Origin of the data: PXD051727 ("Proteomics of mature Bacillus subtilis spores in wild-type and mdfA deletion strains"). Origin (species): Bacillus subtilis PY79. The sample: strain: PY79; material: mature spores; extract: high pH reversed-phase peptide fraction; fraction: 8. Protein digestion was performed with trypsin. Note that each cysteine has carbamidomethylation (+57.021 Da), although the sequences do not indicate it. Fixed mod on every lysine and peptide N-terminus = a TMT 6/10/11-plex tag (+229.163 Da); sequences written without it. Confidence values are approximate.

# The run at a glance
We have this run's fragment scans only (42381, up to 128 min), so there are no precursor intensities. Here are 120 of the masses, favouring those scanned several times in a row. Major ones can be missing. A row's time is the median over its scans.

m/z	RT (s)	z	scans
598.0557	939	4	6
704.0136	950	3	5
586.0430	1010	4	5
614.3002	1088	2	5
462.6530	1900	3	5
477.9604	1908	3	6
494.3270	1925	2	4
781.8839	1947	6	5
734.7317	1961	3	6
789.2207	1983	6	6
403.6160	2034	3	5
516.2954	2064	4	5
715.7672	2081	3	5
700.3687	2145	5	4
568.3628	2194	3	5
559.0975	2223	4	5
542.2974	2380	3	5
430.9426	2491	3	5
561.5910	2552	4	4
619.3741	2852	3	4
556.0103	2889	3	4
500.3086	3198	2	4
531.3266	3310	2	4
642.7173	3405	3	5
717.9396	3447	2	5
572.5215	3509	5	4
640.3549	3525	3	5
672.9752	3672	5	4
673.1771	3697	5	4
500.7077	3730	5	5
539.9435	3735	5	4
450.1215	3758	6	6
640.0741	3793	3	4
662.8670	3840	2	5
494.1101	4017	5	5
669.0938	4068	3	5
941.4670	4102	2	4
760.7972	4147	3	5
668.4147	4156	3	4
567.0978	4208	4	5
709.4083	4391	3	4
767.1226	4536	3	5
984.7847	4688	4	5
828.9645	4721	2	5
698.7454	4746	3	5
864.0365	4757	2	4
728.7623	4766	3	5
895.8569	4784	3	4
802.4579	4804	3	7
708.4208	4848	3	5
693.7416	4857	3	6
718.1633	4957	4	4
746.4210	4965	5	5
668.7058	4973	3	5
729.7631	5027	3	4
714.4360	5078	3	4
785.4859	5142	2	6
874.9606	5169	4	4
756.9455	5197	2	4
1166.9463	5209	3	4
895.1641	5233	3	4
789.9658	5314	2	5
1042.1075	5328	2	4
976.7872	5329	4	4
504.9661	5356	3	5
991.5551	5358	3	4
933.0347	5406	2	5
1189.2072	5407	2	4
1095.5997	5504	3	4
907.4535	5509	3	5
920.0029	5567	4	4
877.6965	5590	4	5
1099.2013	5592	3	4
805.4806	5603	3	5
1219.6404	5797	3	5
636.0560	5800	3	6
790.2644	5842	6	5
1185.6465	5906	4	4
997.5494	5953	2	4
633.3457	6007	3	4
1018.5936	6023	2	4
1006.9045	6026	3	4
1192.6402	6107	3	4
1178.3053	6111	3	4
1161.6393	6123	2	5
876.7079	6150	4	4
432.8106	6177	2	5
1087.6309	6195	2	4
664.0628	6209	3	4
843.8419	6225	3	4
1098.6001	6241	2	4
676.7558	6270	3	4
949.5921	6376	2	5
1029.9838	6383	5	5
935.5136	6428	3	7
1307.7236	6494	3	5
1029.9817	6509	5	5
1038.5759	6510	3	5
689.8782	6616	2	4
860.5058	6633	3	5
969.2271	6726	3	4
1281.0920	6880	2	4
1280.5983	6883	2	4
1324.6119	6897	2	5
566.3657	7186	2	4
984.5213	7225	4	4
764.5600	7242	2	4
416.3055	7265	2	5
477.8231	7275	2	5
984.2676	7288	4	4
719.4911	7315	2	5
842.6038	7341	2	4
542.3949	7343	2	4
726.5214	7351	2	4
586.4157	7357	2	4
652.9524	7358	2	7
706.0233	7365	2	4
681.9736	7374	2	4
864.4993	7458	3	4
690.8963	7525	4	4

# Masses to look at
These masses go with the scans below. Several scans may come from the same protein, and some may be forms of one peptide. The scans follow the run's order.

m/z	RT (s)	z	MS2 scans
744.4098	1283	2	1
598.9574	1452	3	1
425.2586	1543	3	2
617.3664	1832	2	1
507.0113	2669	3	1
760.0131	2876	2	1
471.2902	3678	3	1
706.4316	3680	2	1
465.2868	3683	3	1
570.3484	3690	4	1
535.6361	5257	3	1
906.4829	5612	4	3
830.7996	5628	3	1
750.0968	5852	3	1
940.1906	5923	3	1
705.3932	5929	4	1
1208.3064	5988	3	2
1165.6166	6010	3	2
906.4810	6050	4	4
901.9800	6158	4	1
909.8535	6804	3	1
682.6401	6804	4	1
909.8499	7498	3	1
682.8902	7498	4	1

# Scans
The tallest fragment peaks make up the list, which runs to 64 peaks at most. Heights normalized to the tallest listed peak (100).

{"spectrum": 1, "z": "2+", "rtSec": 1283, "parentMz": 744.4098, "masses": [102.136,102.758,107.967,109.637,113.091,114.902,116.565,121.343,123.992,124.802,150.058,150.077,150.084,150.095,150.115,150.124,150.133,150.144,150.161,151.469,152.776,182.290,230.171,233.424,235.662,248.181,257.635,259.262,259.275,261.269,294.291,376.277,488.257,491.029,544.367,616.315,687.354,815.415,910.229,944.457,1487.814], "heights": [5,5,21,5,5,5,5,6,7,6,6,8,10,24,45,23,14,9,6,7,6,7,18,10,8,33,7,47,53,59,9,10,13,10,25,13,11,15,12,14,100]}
First choice: EEQAQEPAK (high, 90%)
Source protein: Dihydrolipoyllysine-residue acetyltransferase component of pyruvate dehydrogenase complex (pdhC, P21883)
Assigned peaks:
1487.814,precursor
544.367,y3
230.171,intact tag
815.415,b5
944.457,b6
488.257,b2
616.315,b3
687.354,b4
376.277,y1

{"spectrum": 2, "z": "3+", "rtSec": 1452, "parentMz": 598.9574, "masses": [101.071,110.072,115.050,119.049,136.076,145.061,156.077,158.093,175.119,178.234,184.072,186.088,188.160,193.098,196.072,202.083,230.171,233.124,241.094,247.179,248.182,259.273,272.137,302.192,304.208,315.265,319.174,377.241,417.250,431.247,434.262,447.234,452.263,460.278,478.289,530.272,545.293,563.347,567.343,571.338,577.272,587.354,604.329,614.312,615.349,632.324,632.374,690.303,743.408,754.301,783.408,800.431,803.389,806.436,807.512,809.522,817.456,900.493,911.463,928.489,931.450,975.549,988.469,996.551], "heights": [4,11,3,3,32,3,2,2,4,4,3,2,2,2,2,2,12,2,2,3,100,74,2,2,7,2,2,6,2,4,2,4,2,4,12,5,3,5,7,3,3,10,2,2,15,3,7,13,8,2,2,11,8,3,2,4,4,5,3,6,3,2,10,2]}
First choice: FTHQGQICM(ox)SANR (very high, 99%)
Source protein: Benzaldehyde dehydrogenase YfmT (yfmT, O06478)
Assigned peaks:
615.349,b3
690.303,y6-CH4SO
230.171,intact tag
478.289,b2
110.072,Imm-H
800.431,b5
587.354,a3
988.469,y9-CH4SO
743.408,b4
803.389,y7-CH4SO
928.489,b6
377.241,b1
900.493,a6
530.272,y5-CH4SO
175.119,y1
447.234,y4
460.278,b2-H2O
101.071,Imm-Q
931.450,y8-CH4SO
911.463,b6-NH3
158.093,y1-NH3
783.408,b5-NH3
272.137,y2-NH3
754.301,y6

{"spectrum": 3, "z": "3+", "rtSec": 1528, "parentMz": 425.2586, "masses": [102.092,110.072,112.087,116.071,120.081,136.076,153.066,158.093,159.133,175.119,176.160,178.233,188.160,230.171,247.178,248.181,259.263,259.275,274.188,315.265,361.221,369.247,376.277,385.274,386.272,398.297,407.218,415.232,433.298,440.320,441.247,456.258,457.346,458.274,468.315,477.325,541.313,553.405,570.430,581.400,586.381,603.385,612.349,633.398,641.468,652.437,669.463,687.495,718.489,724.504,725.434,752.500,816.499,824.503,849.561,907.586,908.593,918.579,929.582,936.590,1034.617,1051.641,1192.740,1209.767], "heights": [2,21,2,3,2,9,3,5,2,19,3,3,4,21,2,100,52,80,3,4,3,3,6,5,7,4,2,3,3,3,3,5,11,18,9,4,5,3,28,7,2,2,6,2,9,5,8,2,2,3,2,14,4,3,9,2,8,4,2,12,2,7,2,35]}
First choice: RVIAM(ox)PSVR (very high, 99%)
Source protein: Dihydrolipoyllysine-residue acetyltransferase component of pyruvate dehydrogenase complex (pdhC, P21883)
Assigned peaks:
570.430,a3
230.171,intact tag
175.119,y1
458.274,y4
752.500,b5-CH4SO
936.590,b7-CH4SO
457.346,a2
641.468,a4
468.315,b2-NH3
669.463,b4
581.400,b3-NH3
386.272,b1
612.349,y6-CH4SO
541.313,y5-CH4SO
652.437,b4-NH3
158.093,y1-NH3
816.499,b5
274.188,y2
441.247,y4-NH3
361.221,y3
824.503,y8-CH4SO
725.434,y7-CH4SO
112.087,Imm-R-NH3

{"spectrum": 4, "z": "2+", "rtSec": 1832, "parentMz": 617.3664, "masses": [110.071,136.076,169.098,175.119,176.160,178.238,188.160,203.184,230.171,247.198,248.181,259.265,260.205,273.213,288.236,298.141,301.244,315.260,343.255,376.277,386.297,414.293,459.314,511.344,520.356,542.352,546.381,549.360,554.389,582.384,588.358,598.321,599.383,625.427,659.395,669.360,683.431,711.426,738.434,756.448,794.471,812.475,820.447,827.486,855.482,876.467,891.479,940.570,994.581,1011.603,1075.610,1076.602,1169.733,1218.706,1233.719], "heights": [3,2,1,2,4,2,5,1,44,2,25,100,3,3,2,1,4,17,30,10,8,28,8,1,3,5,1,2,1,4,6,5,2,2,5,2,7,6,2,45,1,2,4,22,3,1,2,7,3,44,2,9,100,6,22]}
First choice: LAPAEM(ox)K (very high, 99%)
Source protein: Dihydrolipoyllysine-residue acetyltransferase component of pyruvate dehydrogenase complex (pdhC, P21883)
Assigned peaks:
756.448,y5-CH4SO
230.171,intact tag
343.255,b1
414.293,b2
827.486,y6-CH4SO
315.260,a1
376.277,y1
459.314,y2-CH4SO
386.297,a2
683.431,a5
711.426,b5
588.358,y3-CH4SO
659.395,y4-CH4SO
820.447,y5
582.384,b4
891.479,y6
554.389,a4
511.344,b3

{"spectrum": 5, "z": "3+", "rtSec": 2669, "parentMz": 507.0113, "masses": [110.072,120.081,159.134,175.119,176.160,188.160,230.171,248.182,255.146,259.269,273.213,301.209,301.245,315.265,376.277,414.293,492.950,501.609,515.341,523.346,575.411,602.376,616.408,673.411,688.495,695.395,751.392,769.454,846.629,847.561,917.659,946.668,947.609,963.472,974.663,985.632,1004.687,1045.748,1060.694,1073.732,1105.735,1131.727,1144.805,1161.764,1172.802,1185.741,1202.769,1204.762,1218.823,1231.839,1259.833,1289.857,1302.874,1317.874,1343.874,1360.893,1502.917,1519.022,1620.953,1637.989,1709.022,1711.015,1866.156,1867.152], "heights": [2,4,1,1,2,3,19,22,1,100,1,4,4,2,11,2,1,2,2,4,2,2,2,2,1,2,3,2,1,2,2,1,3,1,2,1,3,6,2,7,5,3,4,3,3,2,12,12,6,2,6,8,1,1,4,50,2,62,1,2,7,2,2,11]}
First choice: ALTSALKK (high, 90%)
Source protein: Dihydrolipoyllysine-residue acetyltransferase component of pyruvate dehydrogenase complex (pdhC, P21883)
Assigned peaks:
1519.022,precursor
230.171,intact tag
376.277,y1
1218.823,y7
1105.735,y6
301.209,b1
1004.687,y5
673.411,b5
414.293,b2
917.659,y4
602.376,b4
515.341,b3
273.213,a1
846.629,y3

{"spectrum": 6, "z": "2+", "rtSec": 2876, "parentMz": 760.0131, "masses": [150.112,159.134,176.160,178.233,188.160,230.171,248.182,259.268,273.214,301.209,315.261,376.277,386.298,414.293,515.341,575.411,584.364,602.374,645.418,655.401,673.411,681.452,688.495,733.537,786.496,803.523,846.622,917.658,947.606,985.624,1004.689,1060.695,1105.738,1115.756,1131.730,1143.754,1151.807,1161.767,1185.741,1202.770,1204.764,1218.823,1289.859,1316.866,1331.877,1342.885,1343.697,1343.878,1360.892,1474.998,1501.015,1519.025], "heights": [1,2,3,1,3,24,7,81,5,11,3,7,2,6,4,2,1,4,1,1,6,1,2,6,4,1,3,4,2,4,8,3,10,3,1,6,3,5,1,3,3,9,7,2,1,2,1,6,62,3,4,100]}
Same neutral mass as scan 5, in a different charge state, but 3 min later. Shared peaks include that scan's b4, b5, y1, y3, y4, y5, y6 and y7.
First choice: ALTSALKK (very high, 99%)
Source protein: Dihydrolipoyllysine-residue acetyltransferase component of pyruvate dehydrogenase complex (pdhC, P21883)
Assigned peaks:
1519.025,precursor
230.171,intact tag
301.209,b1
1105.738,y6
1218.823,y7
1004.689,y5
376.277,y1
414.293,b2
673.411,b5
1143.754,b7
733.537,y2
273.214,a1
786.496,b6
602.374,b4
515.341,b3
917.658,y4
846.622,y3
1115.756,a7
386.298,a2
645.418,a5
655.401,b5-H2O
584.364,b4-H2O

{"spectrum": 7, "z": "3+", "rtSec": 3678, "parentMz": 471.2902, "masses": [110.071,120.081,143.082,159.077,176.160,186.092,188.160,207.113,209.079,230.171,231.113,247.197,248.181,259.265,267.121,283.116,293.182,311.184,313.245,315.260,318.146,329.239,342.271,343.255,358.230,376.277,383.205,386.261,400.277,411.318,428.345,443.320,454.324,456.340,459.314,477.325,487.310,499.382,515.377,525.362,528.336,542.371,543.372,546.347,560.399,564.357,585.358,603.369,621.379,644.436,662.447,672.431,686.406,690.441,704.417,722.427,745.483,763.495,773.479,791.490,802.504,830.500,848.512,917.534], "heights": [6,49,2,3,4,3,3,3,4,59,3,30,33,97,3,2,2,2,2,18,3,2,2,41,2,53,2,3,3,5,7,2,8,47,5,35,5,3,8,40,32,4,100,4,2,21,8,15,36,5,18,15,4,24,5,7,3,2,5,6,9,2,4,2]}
First choice: IISFTGSTK (very high, 99%)
Source protein: Benzaldehyde dehydrogenase YfmT (yfmT, O06478)
Assigned peaks:
543.372,b3
230.171,intact tag
376.277,y1
120.081,Imm-F
456.340,b2
343.255,b1
525.362,b3-H2O
621.379,y4
477.325,y2
690.441,b4
564.357,y3
662.447,a4
315.260,a1
672.431,b4-H2O
603.369,y4-H2O
515.377,a3
428.345,a2
722.427,y5
791.490,b5
773.479,b5-H2O
459.314,y2-H2O
704.417,y5-H2O
848.512,b6
546.347,y3-H2O
159.077,int(TG)
917.534,b7-H2O
830.500,b6-H2O
763.495,a5

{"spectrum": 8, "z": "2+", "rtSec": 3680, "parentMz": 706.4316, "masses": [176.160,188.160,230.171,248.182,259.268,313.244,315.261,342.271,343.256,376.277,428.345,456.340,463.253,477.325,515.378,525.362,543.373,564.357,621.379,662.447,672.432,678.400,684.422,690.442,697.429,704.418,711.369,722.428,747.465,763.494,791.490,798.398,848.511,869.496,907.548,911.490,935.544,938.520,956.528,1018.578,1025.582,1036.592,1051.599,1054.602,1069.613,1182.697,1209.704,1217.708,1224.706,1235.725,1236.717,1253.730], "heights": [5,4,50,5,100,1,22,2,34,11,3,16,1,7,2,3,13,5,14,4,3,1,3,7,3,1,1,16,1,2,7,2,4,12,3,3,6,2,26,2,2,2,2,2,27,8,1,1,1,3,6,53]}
Same neutral mass as scan 7, at another charge and at about the same time. Shared peaks include scan 7's b4, b5, b6, y1, y2, y3, y4 and y5.
First choice: IISFTGSTK (very high, 99%)
Source protein: Benzaldehyde dehydrogenase YfmT (yfmT, O06478)
Assigned peaks:
230.171,intact tag
343.256,b1
1069.613,y8
956.528,y7
315.261,a1
456.340,b2
722.428,y5
621.379,y4
543.373,b3
869.496,y6
376.277,y1
690.442,b4
477.325,y2
791.490,b5
935.544,b7
564.357,y3
662.447,a4
848.511,b6
428.345,a2
672.432,b4-H2O
697.429,precursor-H2O^2
525.362,b3-H2O
907.548,a7
763.494,a5
1036.592,b8
1051.599,y8-H2O
938.520,y7-H2O
515.378,a3
1018.578,b8-H2O
704.418,y5-H2O

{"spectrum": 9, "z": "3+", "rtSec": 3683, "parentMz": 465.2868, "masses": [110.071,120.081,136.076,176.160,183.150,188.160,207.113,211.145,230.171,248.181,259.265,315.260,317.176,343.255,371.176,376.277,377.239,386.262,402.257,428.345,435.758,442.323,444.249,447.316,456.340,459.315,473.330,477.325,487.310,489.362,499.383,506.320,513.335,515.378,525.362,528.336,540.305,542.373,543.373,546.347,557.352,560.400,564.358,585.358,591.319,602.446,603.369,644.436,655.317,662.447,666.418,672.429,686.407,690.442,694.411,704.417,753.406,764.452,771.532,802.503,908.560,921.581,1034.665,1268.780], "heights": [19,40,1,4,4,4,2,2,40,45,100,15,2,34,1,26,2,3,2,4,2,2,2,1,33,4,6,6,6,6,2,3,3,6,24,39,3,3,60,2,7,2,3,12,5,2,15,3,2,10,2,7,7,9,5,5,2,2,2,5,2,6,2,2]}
Compared with scan 8, the neutral mass is about 18.01 Da lighter. The peaks in common include scan 8's b1, b2, b3, b4, y1 and y2. Moved by the same mass: scan 8's y3 to 546.347, y4 to 603.369, y5 to 704.417.
First choice: IISFTGS(-h2o)TK (moderate, 70%); else IISFTGST(-h2o)K (very low, 5%)
Localization is not certain.
Source protein: Benzaldehyde dehydrogenase YfmT (yfmT, O06478), if the peptide is right
Assigned peaks (best match):
543.373,b3
230.171,intact tag
120.081,Imm-F
528.336,y3-H2O
343.255,b1
456.340,b2
376.277,y1
525.362,b3-H2O
603.369,y4
315.260,a1
585.358,y4-H2O
662.447,a4
690.442,b4
672.429,b4-H2O
686.407,y5-H2O
477.325,y2
515.378,a3
704.417,y5
459.315,y2-H2O
428.345,a2
546.347,y3

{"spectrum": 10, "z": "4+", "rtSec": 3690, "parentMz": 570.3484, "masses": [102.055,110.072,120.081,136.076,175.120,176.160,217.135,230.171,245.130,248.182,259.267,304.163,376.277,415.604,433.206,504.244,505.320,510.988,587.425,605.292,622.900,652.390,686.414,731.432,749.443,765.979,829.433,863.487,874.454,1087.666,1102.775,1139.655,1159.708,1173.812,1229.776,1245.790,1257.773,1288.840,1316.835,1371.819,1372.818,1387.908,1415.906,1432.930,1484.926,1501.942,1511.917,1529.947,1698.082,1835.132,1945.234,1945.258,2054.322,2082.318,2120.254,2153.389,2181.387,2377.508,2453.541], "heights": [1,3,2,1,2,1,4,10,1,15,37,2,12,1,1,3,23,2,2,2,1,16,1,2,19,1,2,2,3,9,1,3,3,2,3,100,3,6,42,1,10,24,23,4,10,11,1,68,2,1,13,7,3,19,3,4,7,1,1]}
First choice: KKWDAVNPFEK (very high, 99%)
Source protein: Benzaldehyde dehydrogenase YfmT (yfmT, O06478)
Assigned peaks:
1245.790,b4
1529.947,b7
1316.835,b5
1387.908,a6
1415.906,b6
505.320,y2
749.443,y4
652.390,y3
376.277,y1
1501.942,a7
230.171,intact tag
1288.840,a5
217.135,int(PF-CO)
863.487,y5
120.081,Imm-F
731.432,y4-H2O
587.425,b1
245.130,int(PF)
102.055,Imm-E
1102.775,a3

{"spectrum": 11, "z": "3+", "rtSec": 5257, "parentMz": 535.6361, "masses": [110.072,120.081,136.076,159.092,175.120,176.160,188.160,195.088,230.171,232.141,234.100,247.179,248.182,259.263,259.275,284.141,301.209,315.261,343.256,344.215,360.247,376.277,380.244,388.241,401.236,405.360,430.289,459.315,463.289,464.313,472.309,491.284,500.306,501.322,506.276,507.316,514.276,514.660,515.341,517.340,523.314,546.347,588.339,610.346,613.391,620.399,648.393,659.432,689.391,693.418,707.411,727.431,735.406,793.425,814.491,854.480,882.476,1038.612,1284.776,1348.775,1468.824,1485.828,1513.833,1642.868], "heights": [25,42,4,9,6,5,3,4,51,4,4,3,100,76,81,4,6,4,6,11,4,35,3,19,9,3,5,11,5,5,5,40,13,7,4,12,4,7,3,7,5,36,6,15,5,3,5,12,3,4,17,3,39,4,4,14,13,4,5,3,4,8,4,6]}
First choice: NFPFFLSM(ox)K (very high, 99%)
Source protein: Benzaldehyde dehydrogenase YfmT (yfmT, O06478)
Assigned peaks:
230.171,intact tag
120.081,Imm-F
491.284,b2
735.406,b4
546.347,y3-CH4SO
376.277,y1
707.411,a4
610.346,y3
854.480,a5
882.476,b5
659.432,y4-CH4SO
344.215,b1
459.315,y2-CH4SO
588.339,b3
463.289,a2
523.314,y2

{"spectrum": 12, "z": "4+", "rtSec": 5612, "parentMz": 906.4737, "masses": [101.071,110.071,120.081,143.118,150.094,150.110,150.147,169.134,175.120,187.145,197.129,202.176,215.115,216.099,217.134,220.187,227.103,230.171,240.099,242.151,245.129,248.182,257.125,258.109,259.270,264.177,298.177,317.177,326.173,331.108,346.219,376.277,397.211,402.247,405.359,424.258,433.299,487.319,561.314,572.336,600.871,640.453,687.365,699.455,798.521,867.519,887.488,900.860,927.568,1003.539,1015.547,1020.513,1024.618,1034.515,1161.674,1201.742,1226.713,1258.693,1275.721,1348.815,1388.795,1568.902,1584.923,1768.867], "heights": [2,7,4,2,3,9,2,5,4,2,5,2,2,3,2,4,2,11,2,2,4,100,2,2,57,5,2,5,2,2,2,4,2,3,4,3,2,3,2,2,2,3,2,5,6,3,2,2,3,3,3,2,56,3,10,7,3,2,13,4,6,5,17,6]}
First choice: GASCTITNIGSAGGQWFTPVINHPEVAILGIGR (high, 90%)
Source protein: Dihydrolipoyllysine-residue acetyltransferase component of pyruvate dehydrogenase complex (pdhC, P21883)
Assigned peaks:
1024.618,y10
1584.923,y15
1275.721,y12
230.171,intact tag
1161.674,y11
110.071,Imm-H
1388.795,y13
798.521,y8
699.455,y7
175.120,y1
120.081,Imm-F
216.099,int(GSA)
927.568,y9
424.258,int(PVIN)
402.247,y4
1034.515,b8
572.336,y11-H2O^2
397.211,int(PEVA)
101.071,Imm-Q
1258.693,y12-NH3
298.177,int(TPV)
326.173,int(PEV)
215.115,y2-NH3
561.314,int(PVINH)

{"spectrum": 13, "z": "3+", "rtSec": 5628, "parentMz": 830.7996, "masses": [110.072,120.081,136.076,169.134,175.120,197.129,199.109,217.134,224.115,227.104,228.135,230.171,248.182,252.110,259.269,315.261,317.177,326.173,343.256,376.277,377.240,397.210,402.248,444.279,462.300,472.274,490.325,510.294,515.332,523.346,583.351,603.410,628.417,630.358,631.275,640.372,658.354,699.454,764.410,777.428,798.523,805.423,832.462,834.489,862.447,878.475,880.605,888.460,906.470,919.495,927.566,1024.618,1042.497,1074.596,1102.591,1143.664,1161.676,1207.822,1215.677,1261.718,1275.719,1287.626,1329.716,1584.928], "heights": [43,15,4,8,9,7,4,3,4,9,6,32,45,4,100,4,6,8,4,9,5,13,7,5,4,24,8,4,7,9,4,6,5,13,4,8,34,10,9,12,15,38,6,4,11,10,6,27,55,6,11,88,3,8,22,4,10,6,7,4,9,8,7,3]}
Relative to scan 12, this peptide measures about 1132.49 Da lighter. The peaks in common include that scan's y4, y7, y8, y9, y10, y11, y12 and y15.
First choice: GGQWFTPVINHPEVAILGIGR (very high, 99%)
Source protein: Dihydrolipoyllysine-residue acetyltransferase component of pyruvate dehydrogenase complex (pdhC, P21883)
Assigned peaks:
1024.618,y10
906.470,b6
110.072,Imm-H
805.423,b5
658.354,b4
230.171,intact tag
888.460,b6-H2O
472.274,b3
1102.591,b8
798.523,y8
120.081,Imm-F
630.358,a4
397.210,int(PEVA)
777.428,a5
927.566,y9
699.454,y7
1161.676,y11
878.475,a6
1275.719,y12
227.104,int(PE)
175.120,y1
1074.596,a8
326.173,int(PEV)
169.134,int(PV-CO)
1215.677,b9
197.129,int(PV)
515.332,y5
1329.716,b10
402.248,y4
228.135,int(IN)
444.279,a3
628.417,y6
1143.664,y11-H2O
834.489,y16-H2O^2
510.294,int(PEVAI)
252.110,int(NH)
224.115,int(NH-CO)
199.109,int(TP)
1584.928,y15

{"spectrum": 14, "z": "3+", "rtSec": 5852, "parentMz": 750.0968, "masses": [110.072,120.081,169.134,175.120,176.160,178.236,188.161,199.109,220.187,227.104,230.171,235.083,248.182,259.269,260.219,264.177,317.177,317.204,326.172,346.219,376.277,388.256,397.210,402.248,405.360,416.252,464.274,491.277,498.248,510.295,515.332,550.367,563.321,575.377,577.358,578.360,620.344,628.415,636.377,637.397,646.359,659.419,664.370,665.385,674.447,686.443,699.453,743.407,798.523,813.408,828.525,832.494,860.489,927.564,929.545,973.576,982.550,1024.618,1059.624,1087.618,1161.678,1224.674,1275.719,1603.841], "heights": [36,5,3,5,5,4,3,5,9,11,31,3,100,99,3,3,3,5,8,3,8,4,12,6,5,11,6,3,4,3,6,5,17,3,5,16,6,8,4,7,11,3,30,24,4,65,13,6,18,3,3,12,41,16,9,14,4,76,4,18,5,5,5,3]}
Against scan 13, this peptide measures about 242.11 Da lighter. Shared peaks include that scan's y5, y6, y7, y8, y9, y10, y11 and y12. Shifted by that mass: that scan's b4 to 416.252 (b1 here), b5 to 563.321 (b2 here), b6 to 664.370 (b3 here), b8 to 860.489 (b5 here), b9 to 973.576 (b6 here).
First choice: WFTPVINHPEVAILGIGR (very high, 99%)
Source protein: Dihydrolipoyllysine-residue acetyltransferase component of pyruvate dehydrogenase complex (pdhC, P21883)
Assigned peaks:
1024.618,y10
860.489,b5
110.072,Imm-H
230.171,intact tag
664.370,b3
1087.618,b7
798.523,y8
563.321,b2
927.564,y9
973.576,b6
699.453,y7
397.210,int(PEVA)
832.494,a5
227.104,int(PE)
416.252,b1
646.359,b3-H2O
326.172,int(PEV)
628.415,y6
515.332,y5
402.248,y4
743.407,b4-H2O
1161.678,y11
175.120,y1
199.109,int(TP)
120.081,Imm-F
1224.674,b8
1275.719,y12
636.377,a3
1059.624,a7
388.256,a1
1603.841,b12-NH3
510.295,int(PEVAI)

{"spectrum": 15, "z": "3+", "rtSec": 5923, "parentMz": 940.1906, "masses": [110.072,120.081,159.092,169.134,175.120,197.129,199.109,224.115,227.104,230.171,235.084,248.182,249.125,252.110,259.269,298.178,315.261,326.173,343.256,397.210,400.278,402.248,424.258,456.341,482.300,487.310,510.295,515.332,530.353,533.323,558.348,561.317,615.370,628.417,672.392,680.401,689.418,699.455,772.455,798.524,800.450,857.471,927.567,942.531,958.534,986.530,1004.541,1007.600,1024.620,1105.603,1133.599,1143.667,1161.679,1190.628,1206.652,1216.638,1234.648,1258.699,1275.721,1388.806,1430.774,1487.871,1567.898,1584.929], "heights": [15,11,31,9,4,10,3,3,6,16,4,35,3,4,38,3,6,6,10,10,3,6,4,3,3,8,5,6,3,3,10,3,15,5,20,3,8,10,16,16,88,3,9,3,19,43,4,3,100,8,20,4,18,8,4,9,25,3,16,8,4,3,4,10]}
Against scan 13, the neutral mass is about 328.17 Da heavier. Recurring here: scan 13's y6, y7, y8, y9, y10, y11, y12 and y15. Moved by the same mass: that scan's b3 to 800.450 (b7 here), b4 to 986.530 (b8 here), b5 to 1133.599 (b9 here), b6 to 1234.648 (b10 here), b8 to 1430.774 (b12 here).
First choice: IGSAGGQWFTPVINHPEVAILGIGR (very high, 99%)
Source protein: Dihydrolipoyllysine-residue acetyltransferase component of pyruvate dehydrogenase complex (pdhC, P21883)
Assigned peaks:
1024.620,y10
800.450,b7
986.530,b8
159.092,Imm-W
1234.648,b10
1133.599,b9
672.392,b6
958.534,a8
1161.679,y11
772.455,a7
1275.721,y12
798.524,y8
230.171,intact tag
110.072,Imm-H
615.370,b5
120.081,Imm-F
558.348,b4
343.256,b1
1584.929,y15
397.210,int(PEVA)
699.455,y7
197.129,int(PV)
169.134,int(PV-CO)
927.567,y9
1216.638,b10-H2O
1105.603,a9
1388.806,y13
487.310,b3
315.261,a1
402.248,y4
326.173,int(PEV)
227.104,int(PE)
515.332,y5
510.295,int(PEVAI)
628.417,y6
1206.652,a10
1143.667,y11-H2O
252.110,int(NH)
175.120,y1
424.258,int(PVIN)
1567.898,y15-NH3
1430.774,b12
400.278,b2
298.178,int(TPV)
1007.600,y10-NH3
1258.699,y12-NH3
199.109,int(TP)
561.317,int(PVINH)
530.353,a4
249.125,int(FT)
1487.871,y14
224.115,int(NH-CO)

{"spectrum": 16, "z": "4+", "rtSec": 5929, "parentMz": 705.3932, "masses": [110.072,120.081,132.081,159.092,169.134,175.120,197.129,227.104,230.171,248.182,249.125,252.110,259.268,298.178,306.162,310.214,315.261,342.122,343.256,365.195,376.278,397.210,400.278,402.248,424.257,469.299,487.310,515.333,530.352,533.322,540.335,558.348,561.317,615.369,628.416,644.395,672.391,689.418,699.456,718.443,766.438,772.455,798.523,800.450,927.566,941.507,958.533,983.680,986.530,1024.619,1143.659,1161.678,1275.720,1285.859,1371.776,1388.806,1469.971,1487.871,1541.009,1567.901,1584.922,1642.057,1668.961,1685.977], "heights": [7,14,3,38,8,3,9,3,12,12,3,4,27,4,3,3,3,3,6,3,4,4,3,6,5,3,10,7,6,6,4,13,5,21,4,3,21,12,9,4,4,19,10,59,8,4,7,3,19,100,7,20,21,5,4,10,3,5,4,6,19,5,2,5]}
The same neutral mass as scan 15, in a different charge state and at about the same time. The peaks in common include scan 15's y8, y9, y10, y11, y12, y13, y14 and y15.
First choice: IGSAGGQWFTPVINHPEVAILGIGR (very high, 99%)
Source protein: Dihydrolipoyllysine-residue acetyltransferase component of pyruvate dehydrogenase complex (pdhC, P21883)
Assigned peaks:
1024.619,y10
800.450,b7
159.092,Imm-W
615.369,b5
672.391,b6
1275.720,y12
1161.678,y11
986.530,b8
1584.922,y15
772.455,a7
120.081,Imm-F
558.348,b4
230.171,intact tag
487.310,b3
798.523,y8
1388.806,y13
699.456,y7
197.129,int(PV)
169.134,int(PV-CO)
927.566,y9
110.072,Imm-H
958.533,a8
1143.659,y11-H2O
515.333,y5
530.352,a4
343.256,b1
402.248,y4
1567.901,y15-NH3
1685.977,y16
561.317,int(PVINH)
1487.871,y14
424.257,int(PVIN)
252.110,int(NH)
540.335,b4-H2O
298.178,int(TPV)
628.416,y6
397.210,int(PEVA)
1371.776,y13-NH3
315.261,a1
644.395,a6
469.299,b3-H2O
365.195,int(INH)
175.120,y1
310.214,int(PVI)
227.104,int(PE)
249.125,int(FT)
400.278,b2
1668.961,y16-NH3

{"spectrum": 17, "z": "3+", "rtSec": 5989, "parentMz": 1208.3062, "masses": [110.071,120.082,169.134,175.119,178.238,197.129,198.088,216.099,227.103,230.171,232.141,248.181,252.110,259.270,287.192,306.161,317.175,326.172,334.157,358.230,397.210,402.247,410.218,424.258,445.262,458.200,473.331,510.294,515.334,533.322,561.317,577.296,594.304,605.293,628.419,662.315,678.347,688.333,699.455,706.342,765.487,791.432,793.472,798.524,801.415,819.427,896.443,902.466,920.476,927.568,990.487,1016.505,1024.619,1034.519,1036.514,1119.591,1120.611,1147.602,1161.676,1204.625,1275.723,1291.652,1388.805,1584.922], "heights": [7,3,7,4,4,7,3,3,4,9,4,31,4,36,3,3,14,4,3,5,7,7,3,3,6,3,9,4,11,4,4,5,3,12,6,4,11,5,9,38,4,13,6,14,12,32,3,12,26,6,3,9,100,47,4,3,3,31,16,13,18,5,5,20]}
The same neutral mass as scan 12, at another charge, but 6 min later. Shared peaks include that scan's y7, y8, y9, y10, y11, y12, y13 and y15.
First choice: GASCTITNIGSAGGQWFTPVINHPEVAILGIGR (very high, 99%)
Source protein: Dihydrolipoyllysine-residue acetyltransferase component of pyruvate dehydrogenase complex (pdhC, P21883)
Assigned peaks:
1024.619,y10
1034.519,b8
706.342,b5
819.427,b6
1147.602,b9
920.476,b7
1584.922,y15
1275.723,y12
1161.676,y11
798.524,y8
791.432,a6
1204.625,b10
902.466,b7-H2O
605.293,b4
801.415,b6-H2O
515.334,y5
678.347,a5
230.171,intact tag
699.455,y7
1016.505,b8-H2O
402.247,y4
397.210,int(PEVA)
169.134,int(PV-CO)
110.071,Imm-H
197.129,int(PV)
445.262,b3
927.568,y9
628.419,y6
688.333,b5-H2O
577.296,a4
358.230,b2
1388.805,y13
1291.652,b11
326.172,int(PEV)
252.110,int(NH)
561.317,int(PVINH)
175.119,y1
227.103,int(PE)
510.294,int(PEVAI)
232.141,y2
287.192,b1
120.082,Imm-F
216.099,int(TN)
306.161,int(WF-CO)
424.258,int(PVIN)
334.157,int(WF)
198.088,int(TN-H2O)

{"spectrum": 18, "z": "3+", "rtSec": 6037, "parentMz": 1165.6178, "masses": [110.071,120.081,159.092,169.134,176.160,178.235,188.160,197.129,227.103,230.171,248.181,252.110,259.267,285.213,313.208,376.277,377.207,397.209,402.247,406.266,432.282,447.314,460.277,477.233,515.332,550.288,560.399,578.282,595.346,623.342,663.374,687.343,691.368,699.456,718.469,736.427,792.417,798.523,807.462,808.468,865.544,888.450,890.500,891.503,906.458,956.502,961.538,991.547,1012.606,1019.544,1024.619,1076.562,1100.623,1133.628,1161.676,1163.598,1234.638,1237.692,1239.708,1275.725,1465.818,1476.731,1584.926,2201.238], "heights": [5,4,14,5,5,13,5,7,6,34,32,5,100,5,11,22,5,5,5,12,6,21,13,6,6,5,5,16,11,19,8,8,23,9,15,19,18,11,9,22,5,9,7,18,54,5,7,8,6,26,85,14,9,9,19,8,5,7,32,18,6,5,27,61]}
Against scan 12, the neutral mass is about 128.03 Da lighter. Recurring here: that scan's y4, y7, y8, y10, y11, y12 and y15.
First choice: SCTITNIGSAGGQWFTPVINHPEVAILGIGR (very high, 99%)
Source protein: Dihydrolipoyllysine-residue acetyltransferase component of pyruvate dehydrogenase complex (pdhC, P21883)
Assigned peaks:
1024.619,y10
906.458,b6
230.171,intact tag
1584.926,y15
1019.544,b7
691.368,b4
1161.676,y11
792.417,b5
1275.725,y12
578.282,b3
159.092,Imm-W
1076.562,b8
798.523,y8
888.450,b6-H2O
699.456,y7
1163.598,b9
991.547,a7
663.374,a4
515.332,y5
477.233,b2
402.247,y4
397.209,int(PEVA)
550.288,a3
1234.638,b10
110.071,Imm-H
1476.731,b13
120.081,Imm-F

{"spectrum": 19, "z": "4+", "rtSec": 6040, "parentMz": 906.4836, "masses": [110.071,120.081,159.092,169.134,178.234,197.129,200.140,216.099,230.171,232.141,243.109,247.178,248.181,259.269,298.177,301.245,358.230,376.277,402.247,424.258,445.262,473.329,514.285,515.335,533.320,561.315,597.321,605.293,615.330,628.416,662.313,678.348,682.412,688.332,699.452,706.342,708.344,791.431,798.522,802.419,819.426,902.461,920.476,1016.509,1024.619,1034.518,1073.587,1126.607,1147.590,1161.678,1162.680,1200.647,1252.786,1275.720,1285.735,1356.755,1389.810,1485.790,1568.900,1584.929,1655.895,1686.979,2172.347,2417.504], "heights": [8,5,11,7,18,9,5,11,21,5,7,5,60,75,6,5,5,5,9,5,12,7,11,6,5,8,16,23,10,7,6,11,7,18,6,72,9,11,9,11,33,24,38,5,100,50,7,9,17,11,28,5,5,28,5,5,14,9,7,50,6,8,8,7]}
Same neutral mass as scan 17, at another charge. Shared peaks include scan 17's y5, y6, y7, y8, y10, y11, y12 and y15.
First choice: GASCTITNIGSAGGQWFTPVINHPEVAILGIGR (very high, 99%)
Source protein: Dihydrolipoyllysine-residue acetyltransferase component of pyruvate dehydrogenase complex (pdhC, P21883)
Assigned peaks:
1024.619,y10
706.342,b5
1584.929,y15
1034.518,b8
920.476,b7
819.426,b6
1275.720,y12
902.461,b7-H2O
605.293,b4
230.171,intact tag
688.332,b5-H2O
445.262,b3
159.092,Imm-W
791.431,a6
1161.678,y11
678.348,a5
216.099,int(TN)
197.129,int(PV)
402.247,y4
798.522,y8
561.315,int(PVINH)
110.071,Imm-H
628.416,y6
169.134,int(PV-CO)
243.109,int(GGQ)
515.335,y5
699.452,y7
298.177,int(TPV)
358.230,b2
1016.509,b8-H2O
232.141,y2
424.258,int(PVIN)
120.081,Imm-F

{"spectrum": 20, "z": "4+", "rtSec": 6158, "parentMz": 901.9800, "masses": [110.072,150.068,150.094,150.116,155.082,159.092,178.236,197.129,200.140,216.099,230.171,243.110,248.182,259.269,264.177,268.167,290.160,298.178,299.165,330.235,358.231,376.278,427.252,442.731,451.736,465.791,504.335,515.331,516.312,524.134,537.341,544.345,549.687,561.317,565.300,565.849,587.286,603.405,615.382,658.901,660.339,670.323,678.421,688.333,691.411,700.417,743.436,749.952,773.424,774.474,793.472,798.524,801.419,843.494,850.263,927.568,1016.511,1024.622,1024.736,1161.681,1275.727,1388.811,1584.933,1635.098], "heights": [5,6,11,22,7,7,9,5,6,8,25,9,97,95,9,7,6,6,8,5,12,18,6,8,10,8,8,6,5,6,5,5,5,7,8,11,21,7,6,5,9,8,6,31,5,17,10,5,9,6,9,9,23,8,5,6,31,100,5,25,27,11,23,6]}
First choice: GAS(-h2o)CTITNIGSAGGQWFTPVINHPEVAILGIGR (low, 40%)
Source protein: Dihydrolipoyllysine-residue acetyltransferase component of pyruvate dehydrogenase complex (pdhC, P21883), if the peptide is right
Assigned peaks:
1024.622,y10
688.333,b5
1016.511,b8
1275.727,y12
1161.681,y11
230.171,intact tag
801.419,b6
1584.933,y15
587.286,b4
358.231,b2
1388.811,y13
660.339,a5
798.524,y8
773.424,a6
243.110,int(GGQ)
670.323,b5-H2O
843.494,y16^2
216.099,int(GSA)
159.092,Imm-W
561.317,int(PVINH)
927.568,y9
298.178,int(TPV)
427.252,b3
515.331,y5
110.072,Imm-H
330.235,a2

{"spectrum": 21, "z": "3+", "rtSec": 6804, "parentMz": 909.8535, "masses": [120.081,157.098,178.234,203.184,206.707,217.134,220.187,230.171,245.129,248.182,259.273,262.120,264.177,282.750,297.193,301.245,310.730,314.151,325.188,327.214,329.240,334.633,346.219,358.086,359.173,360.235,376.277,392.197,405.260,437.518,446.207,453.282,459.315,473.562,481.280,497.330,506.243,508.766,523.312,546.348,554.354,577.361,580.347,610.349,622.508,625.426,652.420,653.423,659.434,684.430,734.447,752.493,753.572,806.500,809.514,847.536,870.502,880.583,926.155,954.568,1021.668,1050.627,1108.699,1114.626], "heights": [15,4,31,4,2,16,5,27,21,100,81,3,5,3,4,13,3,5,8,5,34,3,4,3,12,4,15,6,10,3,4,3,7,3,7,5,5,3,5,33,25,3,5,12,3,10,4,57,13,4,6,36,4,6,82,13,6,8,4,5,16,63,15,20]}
Relative to scan 11, this peptide measures about 1122.65 Da heavier. Shared peaks include that scan's y1, y2 and y3.
First choice: VPAGVVGVISPFNFPFFLSM(ox)K (very high, 99%)
Source protein: Benzaldehyde dehydrogenase YfmT (yfmT, O06478)
Assigned peaks:
809.514,b7
1050.627,y7-CH4SO
653.423,b5
752.493,b6
329.240,b1
546.348,y3-CH4SO
230.171,intact tag
554.354,b4
1114.626,y7
1021.668,b9
376.277,y1
1108.699,b10
120.081,Imm-F
301.245,a1
659.434,y4-CH4SO
359.173,int(PFN)
610.349,y3
625.426,a5
325.188,int(PAGV)
459.315,y2-CH4SO
481.280,int(PAGVVG)
806.500,y5-CH4SO
870.502,y5
392.197,int(FPF)
506.243,int(PFNF)
523.312,y2
497.330,b3
446.207,int(SPFN)

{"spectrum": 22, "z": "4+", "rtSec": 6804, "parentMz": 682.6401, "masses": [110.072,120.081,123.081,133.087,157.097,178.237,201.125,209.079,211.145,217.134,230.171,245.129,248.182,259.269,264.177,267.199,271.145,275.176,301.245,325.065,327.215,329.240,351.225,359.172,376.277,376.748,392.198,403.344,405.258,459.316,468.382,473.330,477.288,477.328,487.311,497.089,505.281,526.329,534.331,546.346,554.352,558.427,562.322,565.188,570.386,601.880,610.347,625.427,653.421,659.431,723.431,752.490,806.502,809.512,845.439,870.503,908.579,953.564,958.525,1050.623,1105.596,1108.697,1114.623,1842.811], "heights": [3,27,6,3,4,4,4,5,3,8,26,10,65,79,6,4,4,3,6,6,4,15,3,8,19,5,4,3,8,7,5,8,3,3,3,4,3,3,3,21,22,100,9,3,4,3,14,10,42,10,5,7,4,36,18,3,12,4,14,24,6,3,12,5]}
The same neutral mass as scan 21, at another charge and at about the same time. Recurring here: that scan's b5, b6, b7, b10, y1, y3, y5 and y7.
First choice: VPAGVVGVISPFNFPFFLSM(ox)K (very high, 99%)
Source protein: Benzaldehyde dehydrogenase YfmT (yfmT, O06478)
Assigned peaks:
653.421,b5
809.512,b7
120.081,Imm-F
230.171,intact tag
1050.623,y7-CH4SO
554.352,b4
546.346,y3-CH4SO
376.277,y1
845.439,y12-NH3^2
329.240,b1
610.347,y3
908.579,b8
1114.623,y7
625.427,a5
659.431,y4-CH4SO
359.172,int(PFN)
459.316,y2-CH4SO
752.490,b6
301.245,a1
723.431,y4
392.198,int(FPF)
806.502,y5-CH4SO
953.564,y6-CH4SO
870.503,y5
1108.697,b10
505.281,int(PFFL)

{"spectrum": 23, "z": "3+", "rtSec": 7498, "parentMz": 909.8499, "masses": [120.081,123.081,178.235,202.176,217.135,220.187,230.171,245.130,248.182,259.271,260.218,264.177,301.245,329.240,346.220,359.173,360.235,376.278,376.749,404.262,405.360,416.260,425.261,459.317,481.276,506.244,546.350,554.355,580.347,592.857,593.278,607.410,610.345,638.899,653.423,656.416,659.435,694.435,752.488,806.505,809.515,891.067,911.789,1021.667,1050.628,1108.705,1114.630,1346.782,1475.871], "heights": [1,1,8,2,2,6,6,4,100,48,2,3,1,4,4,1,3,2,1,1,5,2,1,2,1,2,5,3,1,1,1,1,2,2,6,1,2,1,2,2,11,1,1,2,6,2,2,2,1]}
Same neutral mass as scan 22, in a different charge state, but 12 min later. Recurring here: that scan's b4, b5, b6, b7, b10, y1, y3 and y7.
First choice: VPAGVVGVISPFNFPFFLSM(ox)K (high, 90%)
Source protein: Benzaldehyde dehydrogenase YfmT (yfmT, O06478)
Assigned peaks:
809.515,b7
1050.628,y7-CH4SO
653.423,b5
230.171,intact tag
546.350,y3-CH4SO
329.240,b1
554.355,b4
1108.705,b10
752.488,b6
1021.667,b9
376.278,y1
610.345,y3
659.435,y4-CH4SO
459.317,y2-CH4SO
1114.630,y7
806.505,y5-CH4SO
120.081,Imm-F
301.245,a1

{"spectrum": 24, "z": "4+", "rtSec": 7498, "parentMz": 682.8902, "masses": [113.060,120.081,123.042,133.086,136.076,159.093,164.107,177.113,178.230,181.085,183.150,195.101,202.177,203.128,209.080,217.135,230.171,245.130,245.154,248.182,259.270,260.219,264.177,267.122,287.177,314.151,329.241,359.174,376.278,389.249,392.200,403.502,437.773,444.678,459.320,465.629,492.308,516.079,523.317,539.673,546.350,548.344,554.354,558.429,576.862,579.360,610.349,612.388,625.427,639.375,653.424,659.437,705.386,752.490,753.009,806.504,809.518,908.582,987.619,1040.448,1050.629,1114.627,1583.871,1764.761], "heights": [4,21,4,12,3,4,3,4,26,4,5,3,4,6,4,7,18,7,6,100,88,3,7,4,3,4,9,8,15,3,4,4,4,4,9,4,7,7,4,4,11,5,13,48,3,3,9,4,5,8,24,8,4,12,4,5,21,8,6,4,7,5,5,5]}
First choice: VPAGVVGVISPFNFPFFLSM(ox)K via the M+1 peak (high, 95%)
Source protein: Benzaldehyde dehydrogenase YfmT (yfmT, O06478)
Assigned peaks:
653.424,b5
809.518,b7
120.081,Imm-F
230.171,intact tag
376.278,y1
554.354,b4
752.490,b6
546.350,y3-CH4SO
329.241,b1
459.320,y2-CH4SO
610.349,y3
659.437,y4-CH4SO
908.582,b8
359.174,int(PFN)
1050.629,y7-CH4SO
1114.627,y7
625.427,a5
806.504,y5-CH4SO
523.317,y2
392.200,int(FPF)

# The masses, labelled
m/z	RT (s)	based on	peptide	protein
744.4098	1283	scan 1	EEQAQEPAK	pdhC
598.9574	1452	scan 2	FTHQGQICM(ox)SANR	yfmT
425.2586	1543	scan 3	RVIAM(ox)PSVR	pdhC
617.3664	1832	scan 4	LAPAEM(ox)K	pdhC
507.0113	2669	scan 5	ALTSALKK	pdhC
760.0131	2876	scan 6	ALTSALKK	pdhC
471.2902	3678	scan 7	IISFTGSTK	yfmT
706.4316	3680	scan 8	IISFTGSTK	yfmT
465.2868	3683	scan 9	IISFTGS(-h2o)TK (uncertain)	yfmT, if the peptide is right
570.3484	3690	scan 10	KKWDAVNPFEK	yfmT
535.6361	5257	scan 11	NFPFFLSM(ox)K	yfmT
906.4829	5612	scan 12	GASCTITNIGSAGGQWFTPVINHPEVAILGIGR	pdhC
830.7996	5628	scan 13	GGQWFTPVINHPEVAILGIGR	pdhC
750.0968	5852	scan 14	WFTPVINHPEVAILGIGR	pdhC
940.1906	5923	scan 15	IGSAGGQWFTPVINHPEVAILGIGR	pdhC
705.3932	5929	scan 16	IGSAGGQWFTPVINHPEVAILGIGR	pdhC
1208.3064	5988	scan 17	GASCTITNIGSAGGQWFTPVINHPEVAILGIGR	pdhC
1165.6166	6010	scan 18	SCTITNIGSAGGQWFTPVINHPEVAILGIGR	pdhC
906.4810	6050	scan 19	GASCTITNIGSAGGQWFTPVINHPEVAILGIGR	pdhC
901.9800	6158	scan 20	GAS(-h2o)CTITNIGSAGGQWFTPVINHPEVAILGIGR (only a guess)	pdhC, if the peptide is right
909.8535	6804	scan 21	VPAGVVGVISPFNFPFFLSM(ox)K	yfmT
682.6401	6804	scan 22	VPAGVVGVISPFNFPFFLSM(ox)K	yfmT
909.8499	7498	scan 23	VPAGVVGVISPFNFPFFLSM(ox)K	yfmT
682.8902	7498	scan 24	VPAGVVGVISPFNFPFFLSM(ox)K via the M+1 peak	yfmT

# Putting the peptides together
- Scans 1, 3, 4, 5, 6, 12, 13, 14, 15, 16, 17, 18 and 19: 9 peptides of Dihydrolipoyllysine-residue acetyltransferase component of pyruvate dehydrogenase complex (pdhC, P21883). These scans cover residues 114-122, 139-147, 276-283 and 348-387 of its 442 residues. Scan 20 may belong here too.
- Scans 2, 7, 8, 10, 11, 21, 22, 23 and 24: 5 peptides of Benzaldehyde dehydrogenase YfmT (yfmT, O06478). These scans cover residues 59-69, 142-162, 226-234 and 280-292 of its 485 residues. Scan 9 may belong here too.